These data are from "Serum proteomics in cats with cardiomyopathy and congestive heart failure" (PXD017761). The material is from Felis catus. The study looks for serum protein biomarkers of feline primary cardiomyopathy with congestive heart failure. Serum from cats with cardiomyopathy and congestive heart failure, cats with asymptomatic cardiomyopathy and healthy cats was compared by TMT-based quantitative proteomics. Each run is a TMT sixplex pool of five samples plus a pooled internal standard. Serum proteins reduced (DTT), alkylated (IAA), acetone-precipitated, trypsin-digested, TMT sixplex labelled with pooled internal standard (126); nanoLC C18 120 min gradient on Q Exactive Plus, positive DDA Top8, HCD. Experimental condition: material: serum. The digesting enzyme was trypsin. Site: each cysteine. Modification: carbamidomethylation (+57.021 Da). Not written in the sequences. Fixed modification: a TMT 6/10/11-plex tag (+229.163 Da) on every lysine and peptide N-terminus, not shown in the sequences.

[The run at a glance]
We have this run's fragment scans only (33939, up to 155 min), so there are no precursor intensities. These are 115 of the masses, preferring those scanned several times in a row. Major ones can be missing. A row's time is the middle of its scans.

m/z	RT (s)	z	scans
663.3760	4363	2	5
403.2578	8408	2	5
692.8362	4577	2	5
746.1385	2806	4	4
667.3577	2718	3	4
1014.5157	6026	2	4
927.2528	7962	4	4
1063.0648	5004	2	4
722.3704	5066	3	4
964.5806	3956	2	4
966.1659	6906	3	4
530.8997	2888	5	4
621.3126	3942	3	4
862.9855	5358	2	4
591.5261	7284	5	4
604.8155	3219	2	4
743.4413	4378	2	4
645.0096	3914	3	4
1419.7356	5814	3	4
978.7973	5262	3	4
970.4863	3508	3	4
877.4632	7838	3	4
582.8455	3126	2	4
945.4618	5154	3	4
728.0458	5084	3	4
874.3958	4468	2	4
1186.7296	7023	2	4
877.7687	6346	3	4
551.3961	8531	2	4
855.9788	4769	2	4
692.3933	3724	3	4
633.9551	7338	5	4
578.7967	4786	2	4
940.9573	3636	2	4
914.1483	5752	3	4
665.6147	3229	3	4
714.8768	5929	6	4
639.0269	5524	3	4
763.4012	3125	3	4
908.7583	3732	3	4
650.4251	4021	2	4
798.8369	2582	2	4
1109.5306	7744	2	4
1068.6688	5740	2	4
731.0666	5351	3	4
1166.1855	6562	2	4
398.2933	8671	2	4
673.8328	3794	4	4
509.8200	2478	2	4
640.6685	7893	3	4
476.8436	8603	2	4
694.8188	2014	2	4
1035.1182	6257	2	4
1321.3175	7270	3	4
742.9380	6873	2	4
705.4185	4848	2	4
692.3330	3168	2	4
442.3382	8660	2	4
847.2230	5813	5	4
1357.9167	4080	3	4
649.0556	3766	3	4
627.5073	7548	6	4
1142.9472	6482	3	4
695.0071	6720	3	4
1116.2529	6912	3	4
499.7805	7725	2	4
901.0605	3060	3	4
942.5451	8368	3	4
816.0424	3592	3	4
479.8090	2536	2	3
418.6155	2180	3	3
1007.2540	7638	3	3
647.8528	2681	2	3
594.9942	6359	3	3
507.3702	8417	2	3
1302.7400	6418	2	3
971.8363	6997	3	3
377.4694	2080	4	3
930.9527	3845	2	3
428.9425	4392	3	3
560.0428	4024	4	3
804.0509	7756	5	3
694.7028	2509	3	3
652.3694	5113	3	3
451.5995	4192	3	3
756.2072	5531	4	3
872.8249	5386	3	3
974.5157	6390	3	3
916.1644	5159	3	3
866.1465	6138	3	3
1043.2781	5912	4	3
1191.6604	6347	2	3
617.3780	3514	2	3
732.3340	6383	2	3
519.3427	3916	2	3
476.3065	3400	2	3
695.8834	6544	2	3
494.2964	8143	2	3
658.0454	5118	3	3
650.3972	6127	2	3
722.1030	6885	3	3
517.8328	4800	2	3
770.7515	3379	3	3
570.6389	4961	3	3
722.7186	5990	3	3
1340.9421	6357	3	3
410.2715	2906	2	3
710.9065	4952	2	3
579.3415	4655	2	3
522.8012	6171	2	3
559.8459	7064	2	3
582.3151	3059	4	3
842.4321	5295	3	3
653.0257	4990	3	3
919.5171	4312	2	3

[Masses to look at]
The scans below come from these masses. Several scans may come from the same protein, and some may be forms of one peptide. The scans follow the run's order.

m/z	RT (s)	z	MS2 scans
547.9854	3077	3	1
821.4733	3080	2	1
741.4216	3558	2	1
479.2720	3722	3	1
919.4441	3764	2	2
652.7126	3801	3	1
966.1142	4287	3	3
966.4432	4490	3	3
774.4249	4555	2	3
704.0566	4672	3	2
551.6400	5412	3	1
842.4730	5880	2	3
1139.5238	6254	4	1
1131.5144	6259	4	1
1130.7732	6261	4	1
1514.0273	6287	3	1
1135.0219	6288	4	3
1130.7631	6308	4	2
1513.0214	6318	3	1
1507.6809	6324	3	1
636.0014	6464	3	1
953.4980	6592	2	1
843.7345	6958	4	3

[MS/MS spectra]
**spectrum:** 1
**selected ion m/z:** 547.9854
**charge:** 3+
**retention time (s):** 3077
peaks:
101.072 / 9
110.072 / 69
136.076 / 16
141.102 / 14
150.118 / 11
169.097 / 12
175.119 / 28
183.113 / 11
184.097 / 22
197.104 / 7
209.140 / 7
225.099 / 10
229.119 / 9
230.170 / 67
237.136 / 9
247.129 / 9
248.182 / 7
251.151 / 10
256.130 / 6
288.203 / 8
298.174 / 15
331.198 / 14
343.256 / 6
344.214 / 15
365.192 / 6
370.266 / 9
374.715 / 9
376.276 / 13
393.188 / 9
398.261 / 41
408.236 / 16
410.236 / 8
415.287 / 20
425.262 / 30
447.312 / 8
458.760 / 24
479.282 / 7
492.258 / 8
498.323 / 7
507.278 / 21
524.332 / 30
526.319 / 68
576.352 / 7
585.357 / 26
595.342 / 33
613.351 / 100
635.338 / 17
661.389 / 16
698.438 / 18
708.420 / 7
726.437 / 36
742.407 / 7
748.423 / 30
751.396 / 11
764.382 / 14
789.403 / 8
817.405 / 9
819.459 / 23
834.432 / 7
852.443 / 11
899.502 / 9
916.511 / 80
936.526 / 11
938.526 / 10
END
Assignment: PAQSLPASHVHLR, almost certain, 99%
From: Alpha-2-macroglobulin (A2M, A0ABI7YCN6)
Annotated peaks: y1 = 175.119, y2 = 288.203, y3 = 425.262, y4 = 524.332, y5 = 661.389, y5(2+) = 331.198, y6 = 748.423, y6(2+) = 374.715, y7 = 819.459, y7(2+) = 410.236, y8 = 916.511, y8(2+) = 458.760, b2 = 398.261, b3 = 526.319, b4 = 613.351, b5 = 726.437, y3-17 = 408.236, b4-18 = 595.342, b5-18 = 708.420, a2 = 370.266, a3 = 498.323, a4 = 585.357, a5 = 698.438, internal PA-28 = 141.102, internal PA = 169.097, internal SH-28 = 197.104, internal HV-28 = 209.140, internal SH = 225.099, internal HV = 237.136, internal HL = 251.151, internal PAS = 256.130, internal SLP = 298.174, internal PASH = 393.188, internal PASHV = 492.258, Imm-Q = 101.072, Imm-H = 110.072, intact tag = 230.170

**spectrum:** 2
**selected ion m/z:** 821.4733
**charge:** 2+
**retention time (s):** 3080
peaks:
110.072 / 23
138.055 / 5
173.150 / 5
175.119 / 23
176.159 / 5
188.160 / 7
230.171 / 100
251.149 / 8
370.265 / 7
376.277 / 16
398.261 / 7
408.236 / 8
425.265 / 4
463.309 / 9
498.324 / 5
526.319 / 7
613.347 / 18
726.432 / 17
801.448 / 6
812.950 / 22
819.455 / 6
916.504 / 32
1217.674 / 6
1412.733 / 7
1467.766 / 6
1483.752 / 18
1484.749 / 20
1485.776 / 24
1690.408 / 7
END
Same neutral mass as scan 1, at another charge and at about the same time. Shared peaks include scan 1's b2, b3, b4, b5, y1, y3, y7 and y8.
Assignment: PAQSLPASHVHLR, almost certain, 99%
From: Alpha-2-macroglobulin (A2M, A0ABI7YCN6)
Annotated peaks: y1 = 175.119, y3 = 425.265, y7 = 819.455, y8 = 916.504, b2 = 398.261, b3 = 526.319, b4 = 613.347, b5 = 726.432, b10 = 1217.674, y3-17 = 408.236, y7-18 = 801.448, a2 = 370.265, a3 = 498.324, p-17(2+) = 812.950, internal HL = 251.149, Imm-H = 110.072, intact tag = 230.171

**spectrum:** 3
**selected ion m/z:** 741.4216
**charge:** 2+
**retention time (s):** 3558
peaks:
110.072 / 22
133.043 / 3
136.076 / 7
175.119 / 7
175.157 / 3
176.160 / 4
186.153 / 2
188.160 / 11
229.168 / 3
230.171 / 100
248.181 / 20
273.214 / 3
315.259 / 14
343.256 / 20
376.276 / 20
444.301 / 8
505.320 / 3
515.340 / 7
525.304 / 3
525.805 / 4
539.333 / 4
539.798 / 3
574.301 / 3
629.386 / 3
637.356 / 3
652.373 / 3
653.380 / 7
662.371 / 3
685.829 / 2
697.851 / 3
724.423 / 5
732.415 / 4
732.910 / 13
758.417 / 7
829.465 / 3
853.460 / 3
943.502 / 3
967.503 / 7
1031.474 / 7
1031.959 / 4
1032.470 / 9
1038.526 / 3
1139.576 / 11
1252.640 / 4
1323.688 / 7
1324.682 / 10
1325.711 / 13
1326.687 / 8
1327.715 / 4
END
Assignment: ITANEANYK, almost certain, 99%
From: Alpha-2-macroglobulin (A2M, A0ABI7YCN6)
Annotated peaks: y1 = 376.276, y2 = 539.333, y3 = 653.380, y4 = 724.423, y5 = 853.460, y6 = 967.503, y7 = 1038.526, y8 = 1139.576, b1 = 343.256, b2 = 444.301, b3 = 515.340, b4 = 629.386, b5 = 758.417, b6 = 829.465, b7 = 943.502, a1 = 315.259, p-18(2+) = 732.415, p-17(2+) = 732.910, Imm-Y = 136.076, intact tag = 230.171

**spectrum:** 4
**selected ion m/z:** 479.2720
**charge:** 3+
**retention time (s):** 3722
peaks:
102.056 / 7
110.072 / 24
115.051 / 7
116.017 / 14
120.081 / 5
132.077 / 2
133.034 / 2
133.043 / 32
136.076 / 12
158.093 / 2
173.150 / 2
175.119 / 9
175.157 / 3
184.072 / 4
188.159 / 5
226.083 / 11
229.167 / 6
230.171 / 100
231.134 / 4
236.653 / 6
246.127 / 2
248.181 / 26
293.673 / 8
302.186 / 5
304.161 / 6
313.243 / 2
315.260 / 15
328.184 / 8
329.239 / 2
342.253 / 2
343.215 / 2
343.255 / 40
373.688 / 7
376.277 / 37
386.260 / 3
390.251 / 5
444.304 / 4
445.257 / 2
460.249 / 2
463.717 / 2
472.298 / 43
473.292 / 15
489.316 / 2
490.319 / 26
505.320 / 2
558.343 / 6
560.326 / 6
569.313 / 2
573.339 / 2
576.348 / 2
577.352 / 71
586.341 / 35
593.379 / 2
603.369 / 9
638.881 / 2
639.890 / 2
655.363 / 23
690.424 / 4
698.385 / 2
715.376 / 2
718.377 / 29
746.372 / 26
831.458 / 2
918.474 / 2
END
Assignment: IENCLSNK, almost certain, 99%
From: Alpha-2-macroglobulin (A2M, A0ABI7YCN6)
Annotated peaks: y1 = 376.277, y2 = 490.319, y3 = 577.352, b1 = 343.255, b2 = 472.298, b3 = 586.341, b4 = 746.372, y2-17 = 473.292, y3-17 = 560.326, b3-17 = 569.313, a1 = 315.260, a2 = 444.304, a3 = 558.343, a4 = 718.377, Imm-E = 102.056, Imm-C(cam) = 133.043, intact tag = 230.171

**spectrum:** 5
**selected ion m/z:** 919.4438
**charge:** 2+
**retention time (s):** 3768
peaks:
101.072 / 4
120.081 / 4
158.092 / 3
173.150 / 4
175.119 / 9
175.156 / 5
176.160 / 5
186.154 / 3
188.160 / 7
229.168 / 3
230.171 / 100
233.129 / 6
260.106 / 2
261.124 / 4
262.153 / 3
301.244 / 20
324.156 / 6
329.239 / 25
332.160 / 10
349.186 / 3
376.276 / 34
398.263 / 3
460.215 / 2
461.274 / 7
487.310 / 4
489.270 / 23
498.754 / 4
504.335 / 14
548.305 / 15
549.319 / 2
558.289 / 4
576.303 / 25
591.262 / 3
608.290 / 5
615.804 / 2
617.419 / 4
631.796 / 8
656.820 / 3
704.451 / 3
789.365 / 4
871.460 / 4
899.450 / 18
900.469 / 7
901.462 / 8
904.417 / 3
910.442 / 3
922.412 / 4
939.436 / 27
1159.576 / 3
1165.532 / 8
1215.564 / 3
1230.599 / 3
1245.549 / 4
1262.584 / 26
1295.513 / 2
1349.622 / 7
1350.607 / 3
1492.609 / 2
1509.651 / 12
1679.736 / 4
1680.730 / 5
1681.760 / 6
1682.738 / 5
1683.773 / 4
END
Assignment: VCSPPEPYAMQSSR, almost certain, 99%
From: Alpha-2-macroglobulin (A2M, A0ABI7YCN6)
Annotated peaks: y1 = 175.119, y2 = 262.153, y3 = 349.186, y8 = 939.436, y10 = 1165.532, y11 = 1262.584, y11(2+) = 631.796, y12 = 1349.622, y13 = 1509.651, b1 = 329.239, b2 = 489.270, b3 = 576.303, b6 = 899.450, b8 = 1159.576, b9 = 1230.599, y1-17 = 158.092, y3-17 = 332.160, y4-17 = 460.215, y5-17 = 591.262, y8-17 = 922.412, y11-17 = 1245.549, y13-17 = 1492.609, b3-18 = 558.289, a1 = 301.244, a2 = 461.274, a3 = 548.305, a6 = 871.460, p-18(2+) = 910.442, internal PY-28 = 233.129, internal MQ = 260.106, internal PY = 261.124, internal PPE = 324.156, Imm-Q = 101.072, intact tag = 230.171

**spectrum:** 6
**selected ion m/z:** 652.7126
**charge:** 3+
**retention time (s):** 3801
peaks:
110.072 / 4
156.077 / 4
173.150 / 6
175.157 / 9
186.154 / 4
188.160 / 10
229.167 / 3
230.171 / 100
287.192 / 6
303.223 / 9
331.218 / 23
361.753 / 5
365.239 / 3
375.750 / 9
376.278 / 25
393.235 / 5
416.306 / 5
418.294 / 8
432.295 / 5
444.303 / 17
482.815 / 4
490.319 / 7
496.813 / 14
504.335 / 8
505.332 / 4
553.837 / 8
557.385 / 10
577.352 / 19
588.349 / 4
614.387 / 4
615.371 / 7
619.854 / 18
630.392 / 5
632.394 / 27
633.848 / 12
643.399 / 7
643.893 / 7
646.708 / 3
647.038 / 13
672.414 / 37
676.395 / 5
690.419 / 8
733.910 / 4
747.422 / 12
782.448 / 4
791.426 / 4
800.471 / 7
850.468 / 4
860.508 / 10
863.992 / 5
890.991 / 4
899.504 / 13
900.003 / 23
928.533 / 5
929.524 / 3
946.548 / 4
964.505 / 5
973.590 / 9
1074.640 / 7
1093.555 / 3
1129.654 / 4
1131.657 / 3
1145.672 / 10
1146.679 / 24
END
Compared with scan 4, the neutral mass is about 520.32 Da heavier. Shared peaks include that scan's y1, y2 and y3.
Assignment: YKIENCLSNK, almost certain, 99%
From: Alpha-2-macroglobulin (A2M, A0ABI7YCN6)
Annotated peaks: y1 = 376.278, y2 = 490.319, y3 = 577.352, y5 = 850.468, y6 = 964.505, y7 = 1093.555, y9(2+) = 782.448, b1 = 393.235, b2(2+) = 375.750, b3(2+) = 432.295, b4(2+) = 496.813, b5(2+) = 553.837, b6(2+) = 633.848, b8(2+) = 733.910, a1 = 365.239, p-18(3+) = 646.708, p-17(3+) = 647.038, intact tag = 230.171
Looks chimeric with: TLLDQQK, charge 2, m/z 652.40; its peaks: b2 = 444.303, y2 = 504.335, b3 = 557.385, y3 = 632.394, b4 = 672.414, y4 = 747.422, b5 = 800.471, y5 = 860.508, b6 = 928.533, y6 = 973.590

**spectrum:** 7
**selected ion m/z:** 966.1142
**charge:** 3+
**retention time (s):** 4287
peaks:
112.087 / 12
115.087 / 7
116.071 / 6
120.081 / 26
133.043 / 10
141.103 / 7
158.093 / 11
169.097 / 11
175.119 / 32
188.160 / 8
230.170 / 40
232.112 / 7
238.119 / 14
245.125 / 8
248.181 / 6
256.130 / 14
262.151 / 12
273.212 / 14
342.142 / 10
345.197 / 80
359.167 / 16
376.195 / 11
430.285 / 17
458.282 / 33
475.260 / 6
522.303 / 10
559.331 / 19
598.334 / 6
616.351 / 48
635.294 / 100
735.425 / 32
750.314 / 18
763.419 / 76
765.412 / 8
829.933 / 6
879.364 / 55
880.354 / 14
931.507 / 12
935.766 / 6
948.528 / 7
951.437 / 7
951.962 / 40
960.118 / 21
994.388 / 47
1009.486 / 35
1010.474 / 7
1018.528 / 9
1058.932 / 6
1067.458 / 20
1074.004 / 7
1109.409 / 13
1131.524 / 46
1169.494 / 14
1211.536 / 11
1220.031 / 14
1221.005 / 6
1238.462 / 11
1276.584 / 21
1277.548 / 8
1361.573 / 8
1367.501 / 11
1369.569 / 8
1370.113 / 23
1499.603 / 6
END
Assignment: DLTGFPASLNQREEDDEDCVNSR, almost certain, 99%
From: Alpha-2-macroglobulin (A2M, A0ABI7YCN6)
Annotated peaks: y1 = 175.119, y2 = 262.151, y3 = 376.195, y4 = 475.260, y5 = 635.294, y6 = 750.314, y7 = 879.364, y8 = 994.388, y9 = 1109.409, y10 = 1238.462, y11 = 1367.501, y18(2+) = 1067.458, y20(2+) = 1169.494, y21(2+) = 1220.031, y22(2+) = 1276.584, b1 = 345.197, b2 = 458.282, b3 = 559.331, b4 = 616.351, b5 = 763.419, b7 = 931.507, b8 = 1018.528, b12(2+) = 765.412, b13(2+) = 829.933, b15(2+) = 951.962, b16(2+) = 1009.486, b17(2+) = 1074.004, b18(2+) = 1131.524, b19(2+) = 1211.536, y1-17 = 158.093, y2-17 = 245.125, y3-17 = 359.167, y18-17(2+) = 1058.932, b4-18 = 598.334, a2 = 430.285, a5 = 735.425, p-18(3+) = 960.118, internal PA-28 = 141.103, internal PA = 169.097, internal PAS-18 = 238.119, internal PAS = 256.130, Imm-R-17 = 112.087, Imm-F = 120.081, Imm-C(cam) = 133.043, intact tag = 230.170

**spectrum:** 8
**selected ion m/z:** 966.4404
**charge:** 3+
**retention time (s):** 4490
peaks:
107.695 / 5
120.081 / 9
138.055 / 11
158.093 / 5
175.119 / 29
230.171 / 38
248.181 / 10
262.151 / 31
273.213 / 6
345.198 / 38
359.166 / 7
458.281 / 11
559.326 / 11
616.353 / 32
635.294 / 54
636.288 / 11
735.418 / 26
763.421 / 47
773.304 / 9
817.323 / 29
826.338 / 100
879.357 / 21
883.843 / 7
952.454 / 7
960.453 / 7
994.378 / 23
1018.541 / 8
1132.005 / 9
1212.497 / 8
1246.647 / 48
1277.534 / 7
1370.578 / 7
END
Relative to scan 7, this peptide measures about 0.98 Da heavier. Recurring here: that scan's b4, b5, b8, y1, y2, y5, y7 and y8. Shifted by that mass, divided by the ion's charge: scan 7's b15(2+) to 952.454, b18(2+) to 1132.005.
Assignment: DLTGFPASLN[+0.9840]QREEDDEDCVNSR, almost certain, 99%
From: Alpha-2-macroglobulin (A2M, A0ABI7YCN6)
Annotated peaks: y1 = 175.119, y2 = 262.151, y5 = 635.294, y7 = 879.357, y8 = 994.378, y13(2+) = 826.338, y14(2+) = 883.843, b1 = 345.198, b2 = 458.281, b3 = 559.326, b4 = 616.353, b5 = 763.421, b8 = 1018.541, b10 = 1246.647, b15(2+) = 952.454, b18(2+) = 1132.005, y1-17 = 158.093, y3-17 = 359.166, y13-18(2+) = 817.323, p-18(3+) = 960.453, Imm-F = 120.081, intact tag = 230.171

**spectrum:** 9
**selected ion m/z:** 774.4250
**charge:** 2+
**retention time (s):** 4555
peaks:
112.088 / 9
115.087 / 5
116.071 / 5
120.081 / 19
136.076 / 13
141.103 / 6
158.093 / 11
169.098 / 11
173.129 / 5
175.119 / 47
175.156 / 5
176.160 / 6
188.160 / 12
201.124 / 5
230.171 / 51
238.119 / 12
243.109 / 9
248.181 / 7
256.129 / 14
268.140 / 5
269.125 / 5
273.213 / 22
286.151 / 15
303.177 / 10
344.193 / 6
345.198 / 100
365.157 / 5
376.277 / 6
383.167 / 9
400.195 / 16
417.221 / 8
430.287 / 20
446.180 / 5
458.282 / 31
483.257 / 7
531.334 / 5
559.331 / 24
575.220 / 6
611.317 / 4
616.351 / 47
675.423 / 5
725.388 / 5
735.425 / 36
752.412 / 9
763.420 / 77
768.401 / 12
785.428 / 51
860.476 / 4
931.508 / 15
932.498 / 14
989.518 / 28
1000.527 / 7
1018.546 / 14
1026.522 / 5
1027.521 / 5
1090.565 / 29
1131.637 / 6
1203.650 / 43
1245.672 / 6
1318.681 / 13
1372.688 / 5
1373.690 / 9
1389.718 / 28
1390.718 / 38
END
Relative to scan 7, this peptide measures about 1348.49 Da lighter. The peaks in common include scan 7's b1, b2, b3, b4, b5, b7, b8 and y1.
Assignment: DLTGFPASLNQR, almost certain, 99%
From: Alpha-2-macroglobulin (A2M, A0ABI7YCN6)
Annotated peaks: y1 = 175.119, y2 = 303.177, y3 = 417.221, y7 = 785.428, y8 = 932.498, y9 = 989.518, y10 = 1090.565, y11 = 1203.650, b1 = 345.198, b2 = 458.282, b3 = 559.331, b4 = 616.351, b5 = 763.420, b6 = 860.476, b7 = 931.508, b8 = 1018.546, b9 = 1131.637, b10 = 1245.672, y1-17 = 158.093, y2-17 = 286.151, y3-17 = 400.195, y7-17 = 768.401, b8-18 = 1000.527, a2 = 430.287, a3 = 531.334, a5 = 735.425, internal PA-28 = 141.103, internal PA = 169.098, internal SL-28 = 173.129, internal SL = 201.124, internal PAS-18 = 238.119, internal NQ = 243.109, internal PAS = 256.129, internal PASLN = 483.257, internal PASLNQ = 611.317, Imm-R-17 = 112.088, Imm-F = 120.081, intact tag = 230.171

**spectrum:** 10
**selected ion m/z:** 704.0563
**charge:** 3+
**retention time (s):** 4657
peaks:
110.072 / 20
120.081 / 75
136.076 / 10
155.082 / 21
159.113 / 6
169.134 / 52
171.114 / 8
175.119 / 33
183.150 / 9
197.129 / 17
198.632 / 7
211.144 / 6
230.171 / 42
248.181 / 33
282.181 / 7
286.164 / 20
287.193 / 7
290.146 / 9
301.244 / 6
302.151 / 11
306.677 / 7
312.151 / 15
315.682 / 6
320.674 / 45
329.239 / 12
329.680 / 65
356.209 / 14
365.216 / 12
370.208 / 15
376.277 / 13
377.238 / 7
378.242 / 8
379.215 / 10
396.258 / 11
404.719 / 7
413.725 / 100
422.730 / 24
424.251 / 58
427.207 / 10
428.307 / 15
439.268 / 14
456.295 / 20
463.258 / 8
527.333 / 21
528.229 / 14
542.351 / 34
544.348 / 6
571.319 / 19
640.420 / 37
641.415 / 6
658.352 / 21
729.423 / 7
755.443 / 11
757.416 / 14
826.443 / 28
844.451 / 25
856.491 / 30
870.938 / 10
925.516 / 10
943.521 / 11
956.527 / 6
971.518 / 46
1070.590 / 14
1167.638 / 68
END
Assignment: GHFSVSVPVDTDIAPIAR, almost certain, 99%
From: Alpha-2-macroglobulin (A2M, A0ABI7YCN6)
Annotated peaks: y1 = 175.119, y4 = 456.295, y5 = 527.333, y6 = 640.420, y7 = 755.443, y8 = 856.491, y9 = 971.518, y10 = 1070.590, y11 = 1167.638, b1 = 287.193, b2 = 424.251, b3 = 571.319, b3(2+) = 286.164, b4 = 658.352, b4(2+) = 329.680, b5 = 757.416, b5(2+) = 379.215, b6 = 844.451, b6(2+) = 422.730, b7 = 943.521, y4-17 = 439.268, b4-18(2+) = 320.674, b5-18(2+) = 370.208, b6-18 = 826.443, b6-18(2+) = 413.725, b7-18 = 925.516, b7-18(2+) = 463.258, a2 = 396.258, a5 = 729.423, internal VP-28 = 169.134, internal PI-28 = 183.150, internal VP = 197.129, internal PI = 211.144, internal IAP = 282.181, internal PVDTD = 528.229, Imm-H = 110.072, Imm-F = 120.081, intact tag = 230.171

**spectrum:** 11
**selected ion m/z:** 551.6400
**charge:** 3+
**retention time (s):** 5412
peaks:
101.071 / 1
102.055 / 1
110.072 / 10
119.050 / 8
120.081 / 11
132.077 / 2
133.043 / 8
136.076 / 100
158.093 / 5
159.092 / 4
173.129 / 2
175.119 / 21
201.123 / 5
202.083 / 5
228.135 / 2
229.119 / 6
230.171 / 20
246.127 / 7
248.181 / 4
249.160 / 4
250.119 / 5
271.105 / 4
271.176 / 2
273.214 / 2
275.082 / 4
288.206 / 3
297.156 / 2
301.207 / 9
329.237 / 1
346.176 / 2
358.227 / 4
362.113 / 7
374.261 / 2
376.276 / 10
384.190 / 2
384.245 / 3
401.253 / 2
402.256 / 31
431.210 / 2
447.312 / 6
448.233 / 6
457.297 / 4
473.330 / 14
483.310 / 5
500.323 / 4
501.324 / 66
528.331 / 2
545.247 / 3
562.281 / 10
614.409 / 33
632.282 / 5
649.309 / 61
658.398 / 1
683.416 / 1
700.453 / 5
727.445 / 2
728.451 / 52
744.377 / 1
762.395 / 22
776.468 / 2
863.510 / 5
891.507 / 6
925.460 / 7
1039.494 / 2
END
Assignment: ATVLNYLSNCIR, almost certain, 99%
From: Alpha-2-macroglobulin (A2M, A0ABI7YCN6)
Annotated peaks: y1 = 175.119, y2 = 288.206, y3 = 448.233, y4 = 562.281, y5 = 649.309, y6 = 762.395, y7 = 925.460, y8 = 1039.494, b1 = 301.207, b2 = 402.256, b3 = 501.324, b4 = 614.409, b5 = 728.451, b6 = 891.507, y1-17 = 158.093, y2-17 = 271.176, y3-17 = 431.210, y4-17 = 545.247, y5-17 = 632.282, y6-18 = 744.377, b2-18 = 384.245, b3-18 = 483.310, a1 = 273.214, a2 = 374.261, a3 = 473.330, a5 = 700.453, internal TV-28 = 173.129, internal TV = 201.123, internal SN = 202.083, internal LN = 228.135, internal NC = 275.082, internal SNC = 362.113, Imm-C(cam) = 133.043, Imm-Y = 136.076, intact tag = 230.171

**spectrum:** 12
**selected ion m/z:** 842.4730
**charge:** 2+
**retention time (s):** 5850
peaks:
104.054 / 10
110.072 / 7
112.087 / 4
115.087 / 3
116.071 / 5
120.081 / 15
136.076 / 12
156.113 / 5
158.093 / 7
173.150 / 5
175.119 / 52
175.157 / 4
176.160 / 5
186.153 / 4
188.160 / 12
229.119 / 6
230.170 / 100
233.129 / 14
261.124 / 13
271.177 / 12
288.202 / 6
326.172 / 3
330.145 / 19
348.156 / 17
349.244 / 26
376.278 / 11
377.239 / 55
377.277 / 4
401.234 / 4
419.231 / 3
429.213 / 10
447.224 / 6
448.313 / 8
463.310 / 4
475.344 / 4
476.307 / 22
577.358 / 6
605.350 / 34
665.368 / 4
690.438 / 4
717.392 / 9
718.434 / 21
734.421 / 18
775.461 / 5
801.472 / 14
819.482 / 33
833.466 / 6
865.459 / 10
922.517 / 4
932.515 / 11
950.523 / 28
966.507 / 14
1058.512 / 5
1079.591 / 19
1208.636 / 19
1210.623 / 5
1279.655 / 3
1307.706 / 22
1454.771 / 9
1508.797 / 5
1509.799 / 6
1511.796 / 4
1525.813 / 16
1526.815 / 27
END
Assignment: FVELTMPYSVIR, almost certain, 99%
From: Alpha-2-macroglobulin (A2M, A0ABI7YCN6)
Annotated peaks: y1 = 175.119, y2 = 288.202, y6 = 734.421, y7 = 865.459, y8 = 966.507, y9 = 1079.591, y10 = 1208.636, y11 = 1307.706, b1 = 377.239, b2 = 476.307, b3 = 605.350, b4 = 718.434, b5 = 819.482, b6 = 950.523, y1-17 = 158.093, y2-17 = 271.177, y6-17 = 717.392, b5-18 = 801.472, b6-18 = 932.515, b9-18 = 1279.655, a1 = 349.244, a2 = 448.313, a3 = 577.358, a4 = 690.438, p-18(2+) = 833.466, internal VE = 229.119, internal PY-28 = 233.129, internal PY = 261.124, internal PYS-18 = 330.145, internal PYS = 348.156, internal PYSV = 447.224, Imm-M = 104.054, Imm-R-17 = 112.087, Imm-F = 120.081, Imm-Y = 136.076, intact tag = 230.170

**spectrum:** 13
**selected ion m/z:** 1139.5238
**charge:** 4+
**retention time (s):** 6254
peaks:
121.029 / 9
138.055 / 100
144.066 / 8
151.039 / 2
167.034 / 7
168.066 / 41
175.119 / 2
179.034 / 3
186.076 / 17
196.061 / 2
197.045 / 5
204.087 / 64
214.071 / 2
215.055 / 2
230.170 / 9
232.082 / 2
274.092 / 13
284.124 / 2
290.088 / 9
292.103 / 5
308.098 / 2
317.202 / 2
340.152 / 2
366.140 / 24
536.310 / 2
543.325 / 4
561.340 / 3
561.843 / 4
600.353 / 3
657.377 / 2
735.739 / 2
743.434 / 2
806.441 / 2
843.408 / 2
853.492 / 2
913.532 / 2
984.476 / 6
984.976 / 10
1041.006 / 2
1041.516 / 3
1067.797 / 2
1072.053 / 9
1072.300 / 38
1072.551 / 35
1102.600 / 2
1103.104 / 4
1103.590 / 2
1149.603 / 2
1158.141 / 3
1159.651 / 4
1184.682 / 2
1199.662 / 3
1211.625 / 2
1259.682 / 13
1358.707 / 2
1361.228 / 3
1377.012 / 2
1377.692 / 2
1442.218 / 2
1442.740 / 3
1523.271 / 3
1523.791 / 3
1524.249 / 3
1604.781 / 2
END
Assignment: AGALCLSNDTGLGLSLPASLR, glycosylated (about 2239 Da of glycan, composition uncertain), taking the precursor as the M+1 isotope peak, highly likely, 90%
From: Alpha-2-macroglobulin (A2M, A0ABI7YCN6)
Annotated peaks: y1 = 175.119, y5 = 543.325, y7 = 743.434, y9 = 913.532, y12 = 1184.682, b13-17 = 1442.740, HexNAc fragment oxonium = 138.055, HexNAc fragment oxonium = 144.066, HexNAc-2H2O oxonium = 168.066, HexNAc-H2O oxonium = 186.076, HexNAc oxonium = 204.087, HexHexNAc oxonium = 366.140, Y0(2+) = 1158.141, Y1(2+) = 1259.682, Y2(2+) = 1361.228, Y3(2+) = 1442.218, Y4(2+) = 1523.271, intact tag = 230.170

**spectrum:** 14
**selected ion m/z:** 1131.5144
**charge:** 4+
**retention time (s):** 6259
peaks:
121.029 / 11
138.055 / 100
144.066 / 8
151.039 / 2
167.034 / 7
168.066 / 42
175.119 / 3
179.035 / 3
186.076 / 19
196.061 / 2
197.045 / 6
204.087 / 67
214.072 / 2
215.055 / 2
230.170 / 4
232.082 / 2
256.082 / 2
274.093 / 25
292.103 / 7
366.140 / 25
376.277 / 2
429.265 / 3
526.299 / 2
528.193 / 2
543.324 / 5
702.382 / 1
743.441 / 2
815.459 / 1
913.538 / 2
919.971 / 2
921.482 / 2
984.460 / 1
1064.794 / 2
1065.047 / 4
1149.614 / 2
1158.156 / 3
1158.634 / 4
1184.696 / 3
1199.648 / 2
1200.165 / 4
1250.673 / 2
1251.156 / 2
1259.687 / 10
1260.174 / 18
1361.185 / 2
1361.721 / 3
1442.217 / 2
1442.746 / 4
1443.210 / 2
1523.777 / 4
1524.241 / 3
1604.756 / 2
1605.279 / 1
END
Assignment: AGALCLSNDTGLGLSLPASLR, glycosylated (about 2206 Da of glycan, composition uncertain), taking the precursor as the M+2 isotope peak, highly likely, 90%
From: Alpha-2-macroglobulin (A2M, A0ABI7YCN6)
Annotated peaks: y1 = 175.119, y5 = 543.324, y7 = 743.441, y9 = 913.538, y12 = 1184.696, b3 = 429.265, b5 = 702.382, b6 = 815.459, y5-17 = 526.299, HexNAc fragment oxonium = 138.055, HexNAc fragment oxonium = 144.066, HexNAc-2H2O oxonium = 168.066, HexNAc-H2O oxonium = 186.076, HexNAc oxonium = 204.087, NeuAc-H2O oxonium = 274.093, NeuAc oxonium = 292.103, HexHexNAc oxonium = 366.140, Hex2HexNAc oxonium = 528.193, Y1(2+) = 1259.687, Y3(2+) = 1442.217, intact tag = 230.170

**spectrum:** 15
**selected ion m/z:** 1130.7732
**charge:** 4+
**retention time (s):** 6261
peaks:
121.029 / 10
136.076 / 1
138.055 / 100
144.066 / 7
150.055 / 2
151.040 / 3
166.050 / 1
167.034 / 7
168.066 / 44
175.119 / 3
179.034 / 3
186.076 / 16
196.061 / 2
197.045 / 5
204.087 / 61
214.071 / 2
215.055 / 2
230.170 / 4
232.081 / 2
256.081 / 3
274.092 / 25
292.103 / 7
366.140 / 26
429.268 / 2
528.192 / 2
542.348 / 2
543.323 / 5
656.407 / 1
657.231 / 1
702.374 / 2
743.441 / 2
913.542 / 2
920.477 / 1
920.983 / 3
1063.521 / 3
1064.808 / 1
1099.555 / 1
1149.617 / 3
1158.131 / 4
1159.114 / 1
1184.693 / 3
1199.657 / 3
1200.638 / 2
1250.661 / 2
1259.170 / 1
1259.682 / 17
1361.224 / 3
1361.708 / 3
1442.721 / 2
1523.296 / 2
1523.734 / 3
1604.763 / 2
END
Assignment: AGALCLSNDTGLGLSLPASLR plus an N-glycan near 2205 Da; its composition is open, highly likely, 90%
From: Alpha-2-macroglobulin (A2M, A0ABI7YCN6)
Annotated peaks: y1 = 175.119, y5 = 543.323, y6 = 656.407, y7 = 743.441, y9 = 913.542, y12 = 1184.693, b3 = 429.268, b4 = 542.348, b5 = 702.374, b13-17 = 1442.721, HexNAc fragment oxonium = 138.055, HexNAc fragment oxonium = 144.066, HexNAc-2H2O oxonium = 168.066, HexNAc-H2O oxonium = 186.076, HexNAc oxonium = 204.087, NeuAc-H2O oxonium = 274.092, NeuAc oxonium = 292.103, HexHexNAc oxonium = 366.140, Hex2HexNAc oxonium = 528.192, HexHexNAcNeuAc oxonium = 657.231, Y0(2+) = 1158.131, Y1(2+) = 1259.682, Y2(2+) = 1361.224, intact tag = 230.170

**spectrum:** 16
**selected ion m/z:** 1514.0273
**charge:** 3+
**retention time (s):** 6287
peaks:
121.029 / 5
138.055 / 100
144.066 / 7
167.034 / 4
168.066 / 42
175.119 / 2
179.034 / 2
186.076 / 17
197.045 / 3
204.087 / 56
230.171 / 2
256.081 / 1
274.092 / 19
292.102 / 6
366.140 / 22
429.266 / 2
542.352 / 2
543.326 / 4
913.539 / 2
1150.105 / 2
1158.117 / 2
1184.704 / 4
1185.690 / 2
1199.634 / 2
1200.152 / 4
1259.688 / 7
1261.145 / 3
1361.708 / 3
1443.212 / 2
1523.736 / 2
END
Assignment: no peptide assigned

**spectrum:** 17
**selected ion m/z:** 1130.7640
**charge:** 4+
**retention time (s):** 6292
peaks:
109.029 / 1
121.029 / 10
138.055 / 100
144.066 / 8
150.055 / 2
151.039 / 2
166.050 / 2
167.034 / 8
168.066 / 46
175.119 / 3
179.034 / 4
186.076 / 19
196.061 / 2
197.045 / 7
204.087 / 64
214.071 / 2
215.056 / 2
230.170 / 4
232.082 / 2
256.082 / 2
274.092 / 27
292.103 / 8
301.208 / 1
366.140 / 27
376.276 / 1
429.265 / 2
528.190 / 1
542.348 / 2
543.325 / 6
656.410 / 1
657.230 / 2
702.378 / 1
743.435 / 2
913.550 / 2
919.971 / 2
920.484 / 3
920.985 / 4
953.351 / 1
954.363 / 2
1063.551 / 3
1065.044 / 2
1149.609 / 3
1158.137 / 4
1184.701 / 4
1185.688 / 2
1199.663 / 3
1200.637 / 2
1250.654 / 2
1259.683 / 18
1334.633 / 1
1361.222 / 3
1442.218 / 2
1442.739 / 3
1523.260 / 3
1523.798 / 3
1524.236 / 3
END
Assignment: AGALCLSN[+2204.7724]DTGLGLSLPASLR, highly likely, 90%
From: Alpha-2-macroglobulin (A2M, A0ABI7YCN6)
Annotated peaks: y1 = 175.119, y5 = 543.325, y6 = 656.410, y7 = 743.435, y9 = 913.550, y12 = 1184.701, b1 = 301.208, b3 = 429.265, b4 = 542.348, b5 = 702.378, b13-17 = 1442.739, HexNAc fragment oxonium = 138.055, HexNAc fragment oxonium = 144.066, HexNAc-2H2O oxonium = 168.066, HexNAc-H2O oxonium = 186.076, HexNAc oxonium = 204.087, NeuAc-H2O oxonium = 274.092, NeuAc oxonium = 292.103, HexHexNAc oxonium = 366.140, Hex2HexNAc oxonium = 528.190, HexHexNAcNeuAc oxonium = 657.230, Y0(2+) = 1158.137, Y1(2+) = 1259.683, Y2(2+) = 1361.222, Y3(2+) = 1442.218, Y4(2+) = 1523.260, intact tag = 230.170

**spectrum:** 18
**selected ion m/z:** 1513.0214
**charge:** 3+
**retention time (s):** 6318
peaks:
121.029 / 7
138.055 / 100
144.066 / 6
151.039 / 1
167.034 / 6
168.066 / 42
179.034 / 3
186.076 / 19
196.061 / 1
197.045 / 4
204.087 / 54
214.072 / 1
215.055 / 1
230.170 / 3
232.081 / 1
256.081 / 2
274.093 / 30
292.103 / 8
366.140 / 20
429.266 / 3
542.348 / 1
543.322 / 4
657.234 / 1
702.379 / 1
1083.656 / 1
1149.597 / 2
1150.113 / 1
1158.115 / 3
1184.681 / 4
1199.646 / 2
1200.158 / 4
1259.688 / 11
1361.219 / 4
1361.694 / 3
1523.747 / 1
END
Assignment: AGALCLSNDTGLGLSLPASLR with an N-glycan of about 2222 Da, composition not settled, highly likely, 90%
From: Alpha-2-macroglobulin (A2M, A0ABI7YCN6)
Annotated peaks: y5 = 543.322, y11 = 1083.656, y12 = 1184.681, b3 = 429.266, b4 = 542.348, b5 = 702.379, HexNAc fragment oxonium = 138.055, HexNAc fragment oxonium = 144.066, HexNAc-2H2O oxonium = 168.066, HexNAc-H2O oxonium = 186.076, HexNAc oxonium = 204.087, NeuAc-H2O oxonium = 274.093, NeuAc oxonium = 292.103, HexHexNAc oxonium = 366.140, HexHexNAcNeuAc oxonium = 657.234, Y0(2+) = 1158.115, Y1(2+) = 1259.688, Y2(2+) = 1361.219, intact tag = 230.170

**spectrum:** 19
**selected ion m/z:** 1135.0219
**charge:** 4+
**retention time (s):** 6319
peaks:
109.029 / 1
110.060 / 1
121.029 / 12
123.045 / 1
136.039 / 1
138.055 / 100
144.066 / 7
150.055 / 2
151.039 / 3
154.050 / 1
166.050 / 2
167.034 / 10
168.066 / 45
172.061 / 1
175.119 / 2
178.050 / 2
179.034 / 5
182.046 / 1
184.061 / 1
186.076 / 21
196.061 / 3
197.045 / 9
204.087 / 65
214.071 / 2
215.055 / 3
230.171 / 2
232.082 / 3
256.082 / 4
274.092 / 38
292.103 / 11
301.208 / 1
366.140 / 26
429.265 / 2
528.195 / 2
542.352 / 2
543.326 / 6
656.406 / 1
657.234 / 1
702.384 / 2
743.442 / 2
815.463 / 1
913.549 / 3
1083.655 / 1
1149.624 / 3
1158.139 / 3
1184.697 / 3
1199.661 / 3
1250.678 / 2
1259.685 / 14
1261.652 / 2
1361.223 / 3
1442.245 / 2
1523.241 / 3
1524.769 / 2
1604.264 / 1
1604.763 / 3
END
Assignment: AGALCLSNDTGLGLSLPASLR with an N-glycan of about 2222 Da, composition not settled, highly likely, 90%
From: Alpha-2-macroglobulin (A2M, A0ABI7YCN6)
Annotated peaks: y1 = 175.119, y5 = 543.326, y6 = 656.406, y7 = 743.442, y9 = 913.549, y11 = 1083.655, y12 = 1184.697, b1 = 301.208, b3 = 429.265, b4 = 542.352, b5 = 702.384, b6 = 815.463, HexNAc fragment oxonium = 138.055, HexNAc fragment oxonium = 144.066, HexNAc-2H2O oxonium = 168.066, HexNAc-H2O oxonium = 186.076, HexNAc oxonium = 204.087, NeuAc-H2O oxonium = 274.092, NeuAc oxonium = 292.103, HexHexNAc oxonium = 366.140, Hex2HexNAc oxonium = 528.195, HexHexNAcNeuAc oxonium = 657.234, Y0(2+) = 1158.139, Y1(2+) = 1259.685, Y2(2+) = 1361.223, Y3(2+) = 1442.245, intact tag = 230.171

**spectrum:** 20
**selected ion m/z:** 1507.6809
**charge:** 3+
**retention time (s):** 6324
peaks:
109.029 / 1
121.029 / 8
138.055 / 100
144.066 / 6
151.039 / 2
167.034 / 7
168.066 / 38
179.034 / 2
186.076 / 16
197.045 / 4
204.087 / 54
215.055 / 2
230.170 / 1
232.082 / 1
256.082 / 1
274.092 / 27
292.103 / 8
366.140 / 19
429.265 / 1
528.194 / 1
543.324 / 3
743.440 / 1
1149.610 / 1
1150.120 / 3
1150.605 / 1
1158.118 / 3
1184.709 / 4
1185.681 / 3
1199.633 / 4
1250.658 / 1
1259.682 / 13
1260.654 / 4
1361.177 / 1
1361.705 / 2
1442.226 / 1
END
Assignment: AGALCLSN[+2204.7724]DTGLGLSLPASLR at M+1, highly likely, 90%
From: Alpha-2-macroglobulin (A2M, A0ABI7YCN6)
Annotated peaks: y5 = 543.324, y7 = 743.440, y12 = 1184.709, b3 = 429.265, HexNAc fragment oxonium = 138.055, HexNAc fragment oxonium = 144.066, HexNAc-2H2O oxonium = 168.066, HexNAc-H2O oxonium = 186.076, HexNAc oxonium = 204.087, NeuAc-H2O oxonium = 274.092, NeuAc oxonium = 292.103, HexHexNAc oxonium = 366.140, Hex2HexNAc oxonium = 528.194, Y0(2+) = 1158.118, Y1(2+) = 1259.682, Y3(2+) = 1442.226, intact tag = 230.170

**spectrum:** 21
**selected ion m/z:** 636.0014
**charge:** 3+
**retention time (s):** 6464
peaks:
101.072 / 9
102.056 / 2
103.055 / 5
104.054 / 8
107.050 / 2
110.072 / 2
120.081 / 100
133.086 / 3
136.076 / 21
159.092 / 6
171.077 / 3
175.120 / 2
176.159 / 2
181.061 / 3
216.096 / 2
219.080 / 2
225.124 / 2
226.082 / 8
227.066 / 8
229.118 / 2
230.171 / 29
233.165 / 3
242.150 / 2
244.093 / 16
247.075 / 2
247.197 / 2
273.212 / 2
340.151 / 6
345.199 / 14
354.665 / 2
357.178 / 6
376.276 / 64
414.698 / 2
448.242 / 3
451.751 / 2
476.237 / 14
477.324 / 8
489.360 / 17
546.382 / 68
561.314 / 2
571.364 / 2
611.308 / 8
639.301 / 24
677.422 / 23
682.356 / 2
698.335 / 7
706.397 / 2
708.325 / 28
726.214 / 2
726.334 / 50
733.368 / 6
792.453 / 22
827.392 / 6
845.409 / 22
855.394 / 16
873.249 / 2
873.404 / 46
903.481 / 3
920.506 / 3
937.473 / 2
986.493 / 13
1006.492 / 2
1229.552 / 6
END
Assignment: DMYSFLQDMGLK, almost certain, 99%
From: Alpha-2-macroglobulin (A2M, A0ABI7YCN6)
Annotated peaks: y1 = 376.276, y2 = 489.360, y3 = 546.382, y4 = 677.422, y5 = 792.453, y6 = 920.506, b1 = 345.199, b2 = 476.237, b3 = 639.301, b4 = 726.334, b5 = 873.404, b6 = 986.493, y6-17 = 903.481, y6-18(2+) = 451.751, b4-18 = 708.325, b5-18 = 855.394, a2 = 448.242, a3 = 611.308, a4 = 698.335, a5 = 845.409, internal QD-28 = 216.096, internal DM-28 = 219.080, internal LQ = 242.150, internal QD = 244.093, internal DM = 247.075, internal LQD = 357.178, Imm-Q = 101.072, Imm-M = 104.054, Imm-F = 120.081, Imm-Y = 136.076, intact tag = 230.171

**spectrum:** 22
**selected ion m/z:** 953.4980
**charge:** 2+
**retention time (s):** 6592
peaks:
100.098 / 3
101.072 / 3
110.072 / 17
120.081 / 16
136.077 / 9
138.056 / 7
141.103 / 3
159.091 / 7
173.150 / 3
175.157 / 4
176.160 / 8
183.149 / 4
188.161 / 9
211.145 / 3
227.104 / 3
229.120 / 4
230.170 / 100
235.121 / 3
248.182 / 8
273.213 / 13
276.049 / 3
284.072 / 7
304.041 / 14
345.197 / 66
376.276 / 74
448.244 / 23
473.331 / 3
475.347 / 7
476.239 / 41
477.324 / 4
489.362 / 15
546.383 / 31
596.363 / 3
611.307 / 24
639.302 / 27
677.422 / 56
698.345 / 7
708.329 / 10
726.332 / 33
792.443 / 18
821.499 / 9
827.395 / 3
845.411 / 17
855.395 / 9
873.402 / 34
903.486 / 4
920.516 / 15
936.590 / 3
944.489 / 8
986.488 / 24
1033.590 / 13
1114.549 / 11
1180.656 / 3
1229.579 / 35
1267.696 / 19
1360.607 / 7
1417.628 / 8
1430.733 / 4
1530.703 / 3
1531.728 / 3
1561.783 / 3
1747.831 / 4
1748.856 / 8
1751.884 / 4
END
The same neutral mass as scan 21, in a different charge state, but 2 min later. The peaks in common include scan 21's b5, b6, y1, y2, y3, y4, y5 and y6.
Assignment: DMYSFLQDMGLK, almost certain, 99%
From: Alpha-2-macroglobulin (A2M, A0ABI7YCN6)
Annotated peaks: y1 = 376.276, y2 = 489.362, y3 = 546.383, y4 = 677.422, y5 = 792.443, y6 = 920.516, y7 = 1033.590, y8 = 1180.656, y9 = 1267.696, y10 = 1430.733, y11 = 1561.783, b1 = 345.197, b2 = 476.239, b3 = 639.302, b4 = 726.332, b5 = 873.402, b6 = 986.488, b7 = 1114.549, b8 = 1229.579, b9 = 1360.607, b10 = 1417.628, b11 = 1530.703, y6-17 = 903.486, b4-18 = 708.329, b5-18 = 855.395, a2 = 448.244, a3 = 611.307, a5 = 845.411, p-18(2+) = 944.489, Imm-Q = 101.072, Imm-F = 120.081, Imm-Y = 136.077, intact tag = 230.170

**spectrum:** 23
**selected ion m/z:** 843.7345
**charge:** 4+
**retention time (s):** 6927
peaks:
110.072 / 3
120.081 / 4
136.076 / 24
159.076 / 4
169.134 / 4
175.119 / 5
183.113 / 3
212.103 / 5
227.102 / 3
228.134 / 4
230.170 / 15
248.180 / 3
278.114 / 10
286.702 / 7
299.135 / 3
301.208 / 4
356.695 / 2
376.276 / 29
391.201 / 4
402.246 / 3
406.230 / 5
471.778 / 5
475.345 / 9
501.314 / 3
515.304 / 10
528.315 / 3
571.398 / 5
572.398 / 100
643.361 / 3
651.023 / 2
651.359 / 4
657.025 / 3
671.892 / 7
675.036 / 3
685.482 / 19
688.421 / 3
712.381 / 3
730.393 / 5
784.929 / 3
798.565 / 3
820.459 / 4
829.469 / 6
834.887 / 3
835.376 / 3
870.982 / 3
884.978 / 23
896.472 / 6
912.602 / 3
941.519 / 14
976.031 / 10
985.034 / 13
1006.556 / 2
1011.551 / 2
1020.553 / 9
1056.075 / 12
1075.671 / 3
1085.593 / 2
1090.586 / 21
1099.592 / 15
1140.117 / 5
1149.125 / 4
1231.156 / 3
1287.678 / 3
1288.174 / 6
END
Assignment: AVDQSVLLMRPEAELSAASVYNLLPVK, almost certain, 99%
From: Alpha-2-macroglobulin (A2M, A0ABI7YCN6)
Annotated peaks: y1 = 376.276, y2 = 475.345, y3 = 572.398, y3(2+) = 286.702, y4 = 685.482, y5 = 798.565, y6 = 912.602, y7 = 1075.671, b1 = 301.208, b3 = 515.304, b4 = 643.361, b5 = 730.393, b6 = 829.469, b10(2+) = 671.892, b12(2+) = 784.929, b13(2+) = 820.459, b14(2+) = 884.978, b15(2+) = 941.519, b16(2+) = 985.034, b17(2+) = 1020.553, b18(2+) = 1056.075, b19(2+) = 1099.592, b20(2+) = 1149.125, b22(2+) = 1287.678, b5-18 = 712.381, b16-18(2+) = 976.031, b17-18(2+) = 1011.551, b19-18(2+) = 1090.586, b20-18(2+) = 1140.117, internal SA = 159.076, internal PE = 227.102, internal NL = 228.134, internal YN = 278.114, internal YNL = 391.201, Imm-Y = 136.076, intact tag = 230.170, b22(2+) M+1 = 1288.174

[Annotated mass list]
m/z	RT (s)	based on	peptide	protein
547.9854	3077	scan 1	PAQSLPASHVHLR	A2M
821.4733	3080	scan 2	PAQSLPASHVHLR	A2M
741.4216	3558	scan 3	ITANEANYK	A2M
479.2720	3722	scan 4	IENCLSNK	A2M
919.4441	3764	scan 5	VCSPPEPYAMQSSR	A2M
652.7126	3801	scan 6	YKIENCLSNK	A2M
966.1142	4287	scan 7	DLTGFPASLNQREEDDEDCVNSR	A2M
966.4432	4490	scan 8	DLTGFPASLN[+0.9840]QREEDDEDCVNSR	A2M
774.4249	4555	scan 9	DLTGFPASLNQR	A2M
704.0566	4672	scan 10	GHFSVSVPVDTDIAPIAR	A2M
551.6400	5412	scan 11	ATVLNYLSNCIR	A2M
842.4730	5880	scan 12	FVELTMPYSVIR	A2M
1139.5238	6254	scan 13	AGALCLSNDTGLGLSLPASLR carrying about 2239 Da of N-glycan of unsettled composition, taking the precursor as the M+1 isotope peak	A2M
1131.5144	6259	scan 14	AGALCLSNDTGLGLSLPASLR carrying about 2206 Da of N-glycan of unsettled composition, taking the precursor as the M+2 isotope peak	A2M
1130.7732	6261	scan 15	AGALCLSNDTGLGLSLPASLR, glycosylated (about 2205 Da of glycan, composition uncertain)	A2M
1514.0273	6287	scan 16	unknown	-
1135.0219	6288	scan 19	AGALCLSNDTGLGLSLPASLR plus an N-glycan near 2222 Da; its composition is open	A2M
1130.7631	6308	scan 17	AGALCLSN[+2204.7724]DTGLGLSLPASLR	A2M
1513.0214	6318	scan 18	AGALCLSNDTGLGLSLPASLR carrying about 2222 Da of N-glycan of unsettled composition	A2M
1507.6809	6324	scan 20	AGALCLSN[+2204.7724]DTGLGLSLPASLR at M+1	A2M
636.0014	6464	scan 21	DMYSFLQDMGLK	A2M
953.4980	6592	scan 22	DMYSFLQDMGLK	A2M
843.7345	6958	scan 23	AVDQSVLLMRPEAELSAASVYNLLPVK	A2M

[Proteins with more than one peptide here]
- Scans 1, 2, 3, 4, 5, 6, 7, 8, 9, 10, 11, 12, 13, 14, 15, 17, 18, 19, 20, 21, 22 and 23: 13 peptides of Alpha-2-macroglobulin (A2M, A0ABI7YCN6). These scans cover residues 375-383, 511-528, 547-556, 563-575, 588-637, 656-667, 679-692, 759-779, 785-796 and 804-815 of its 1464 residues.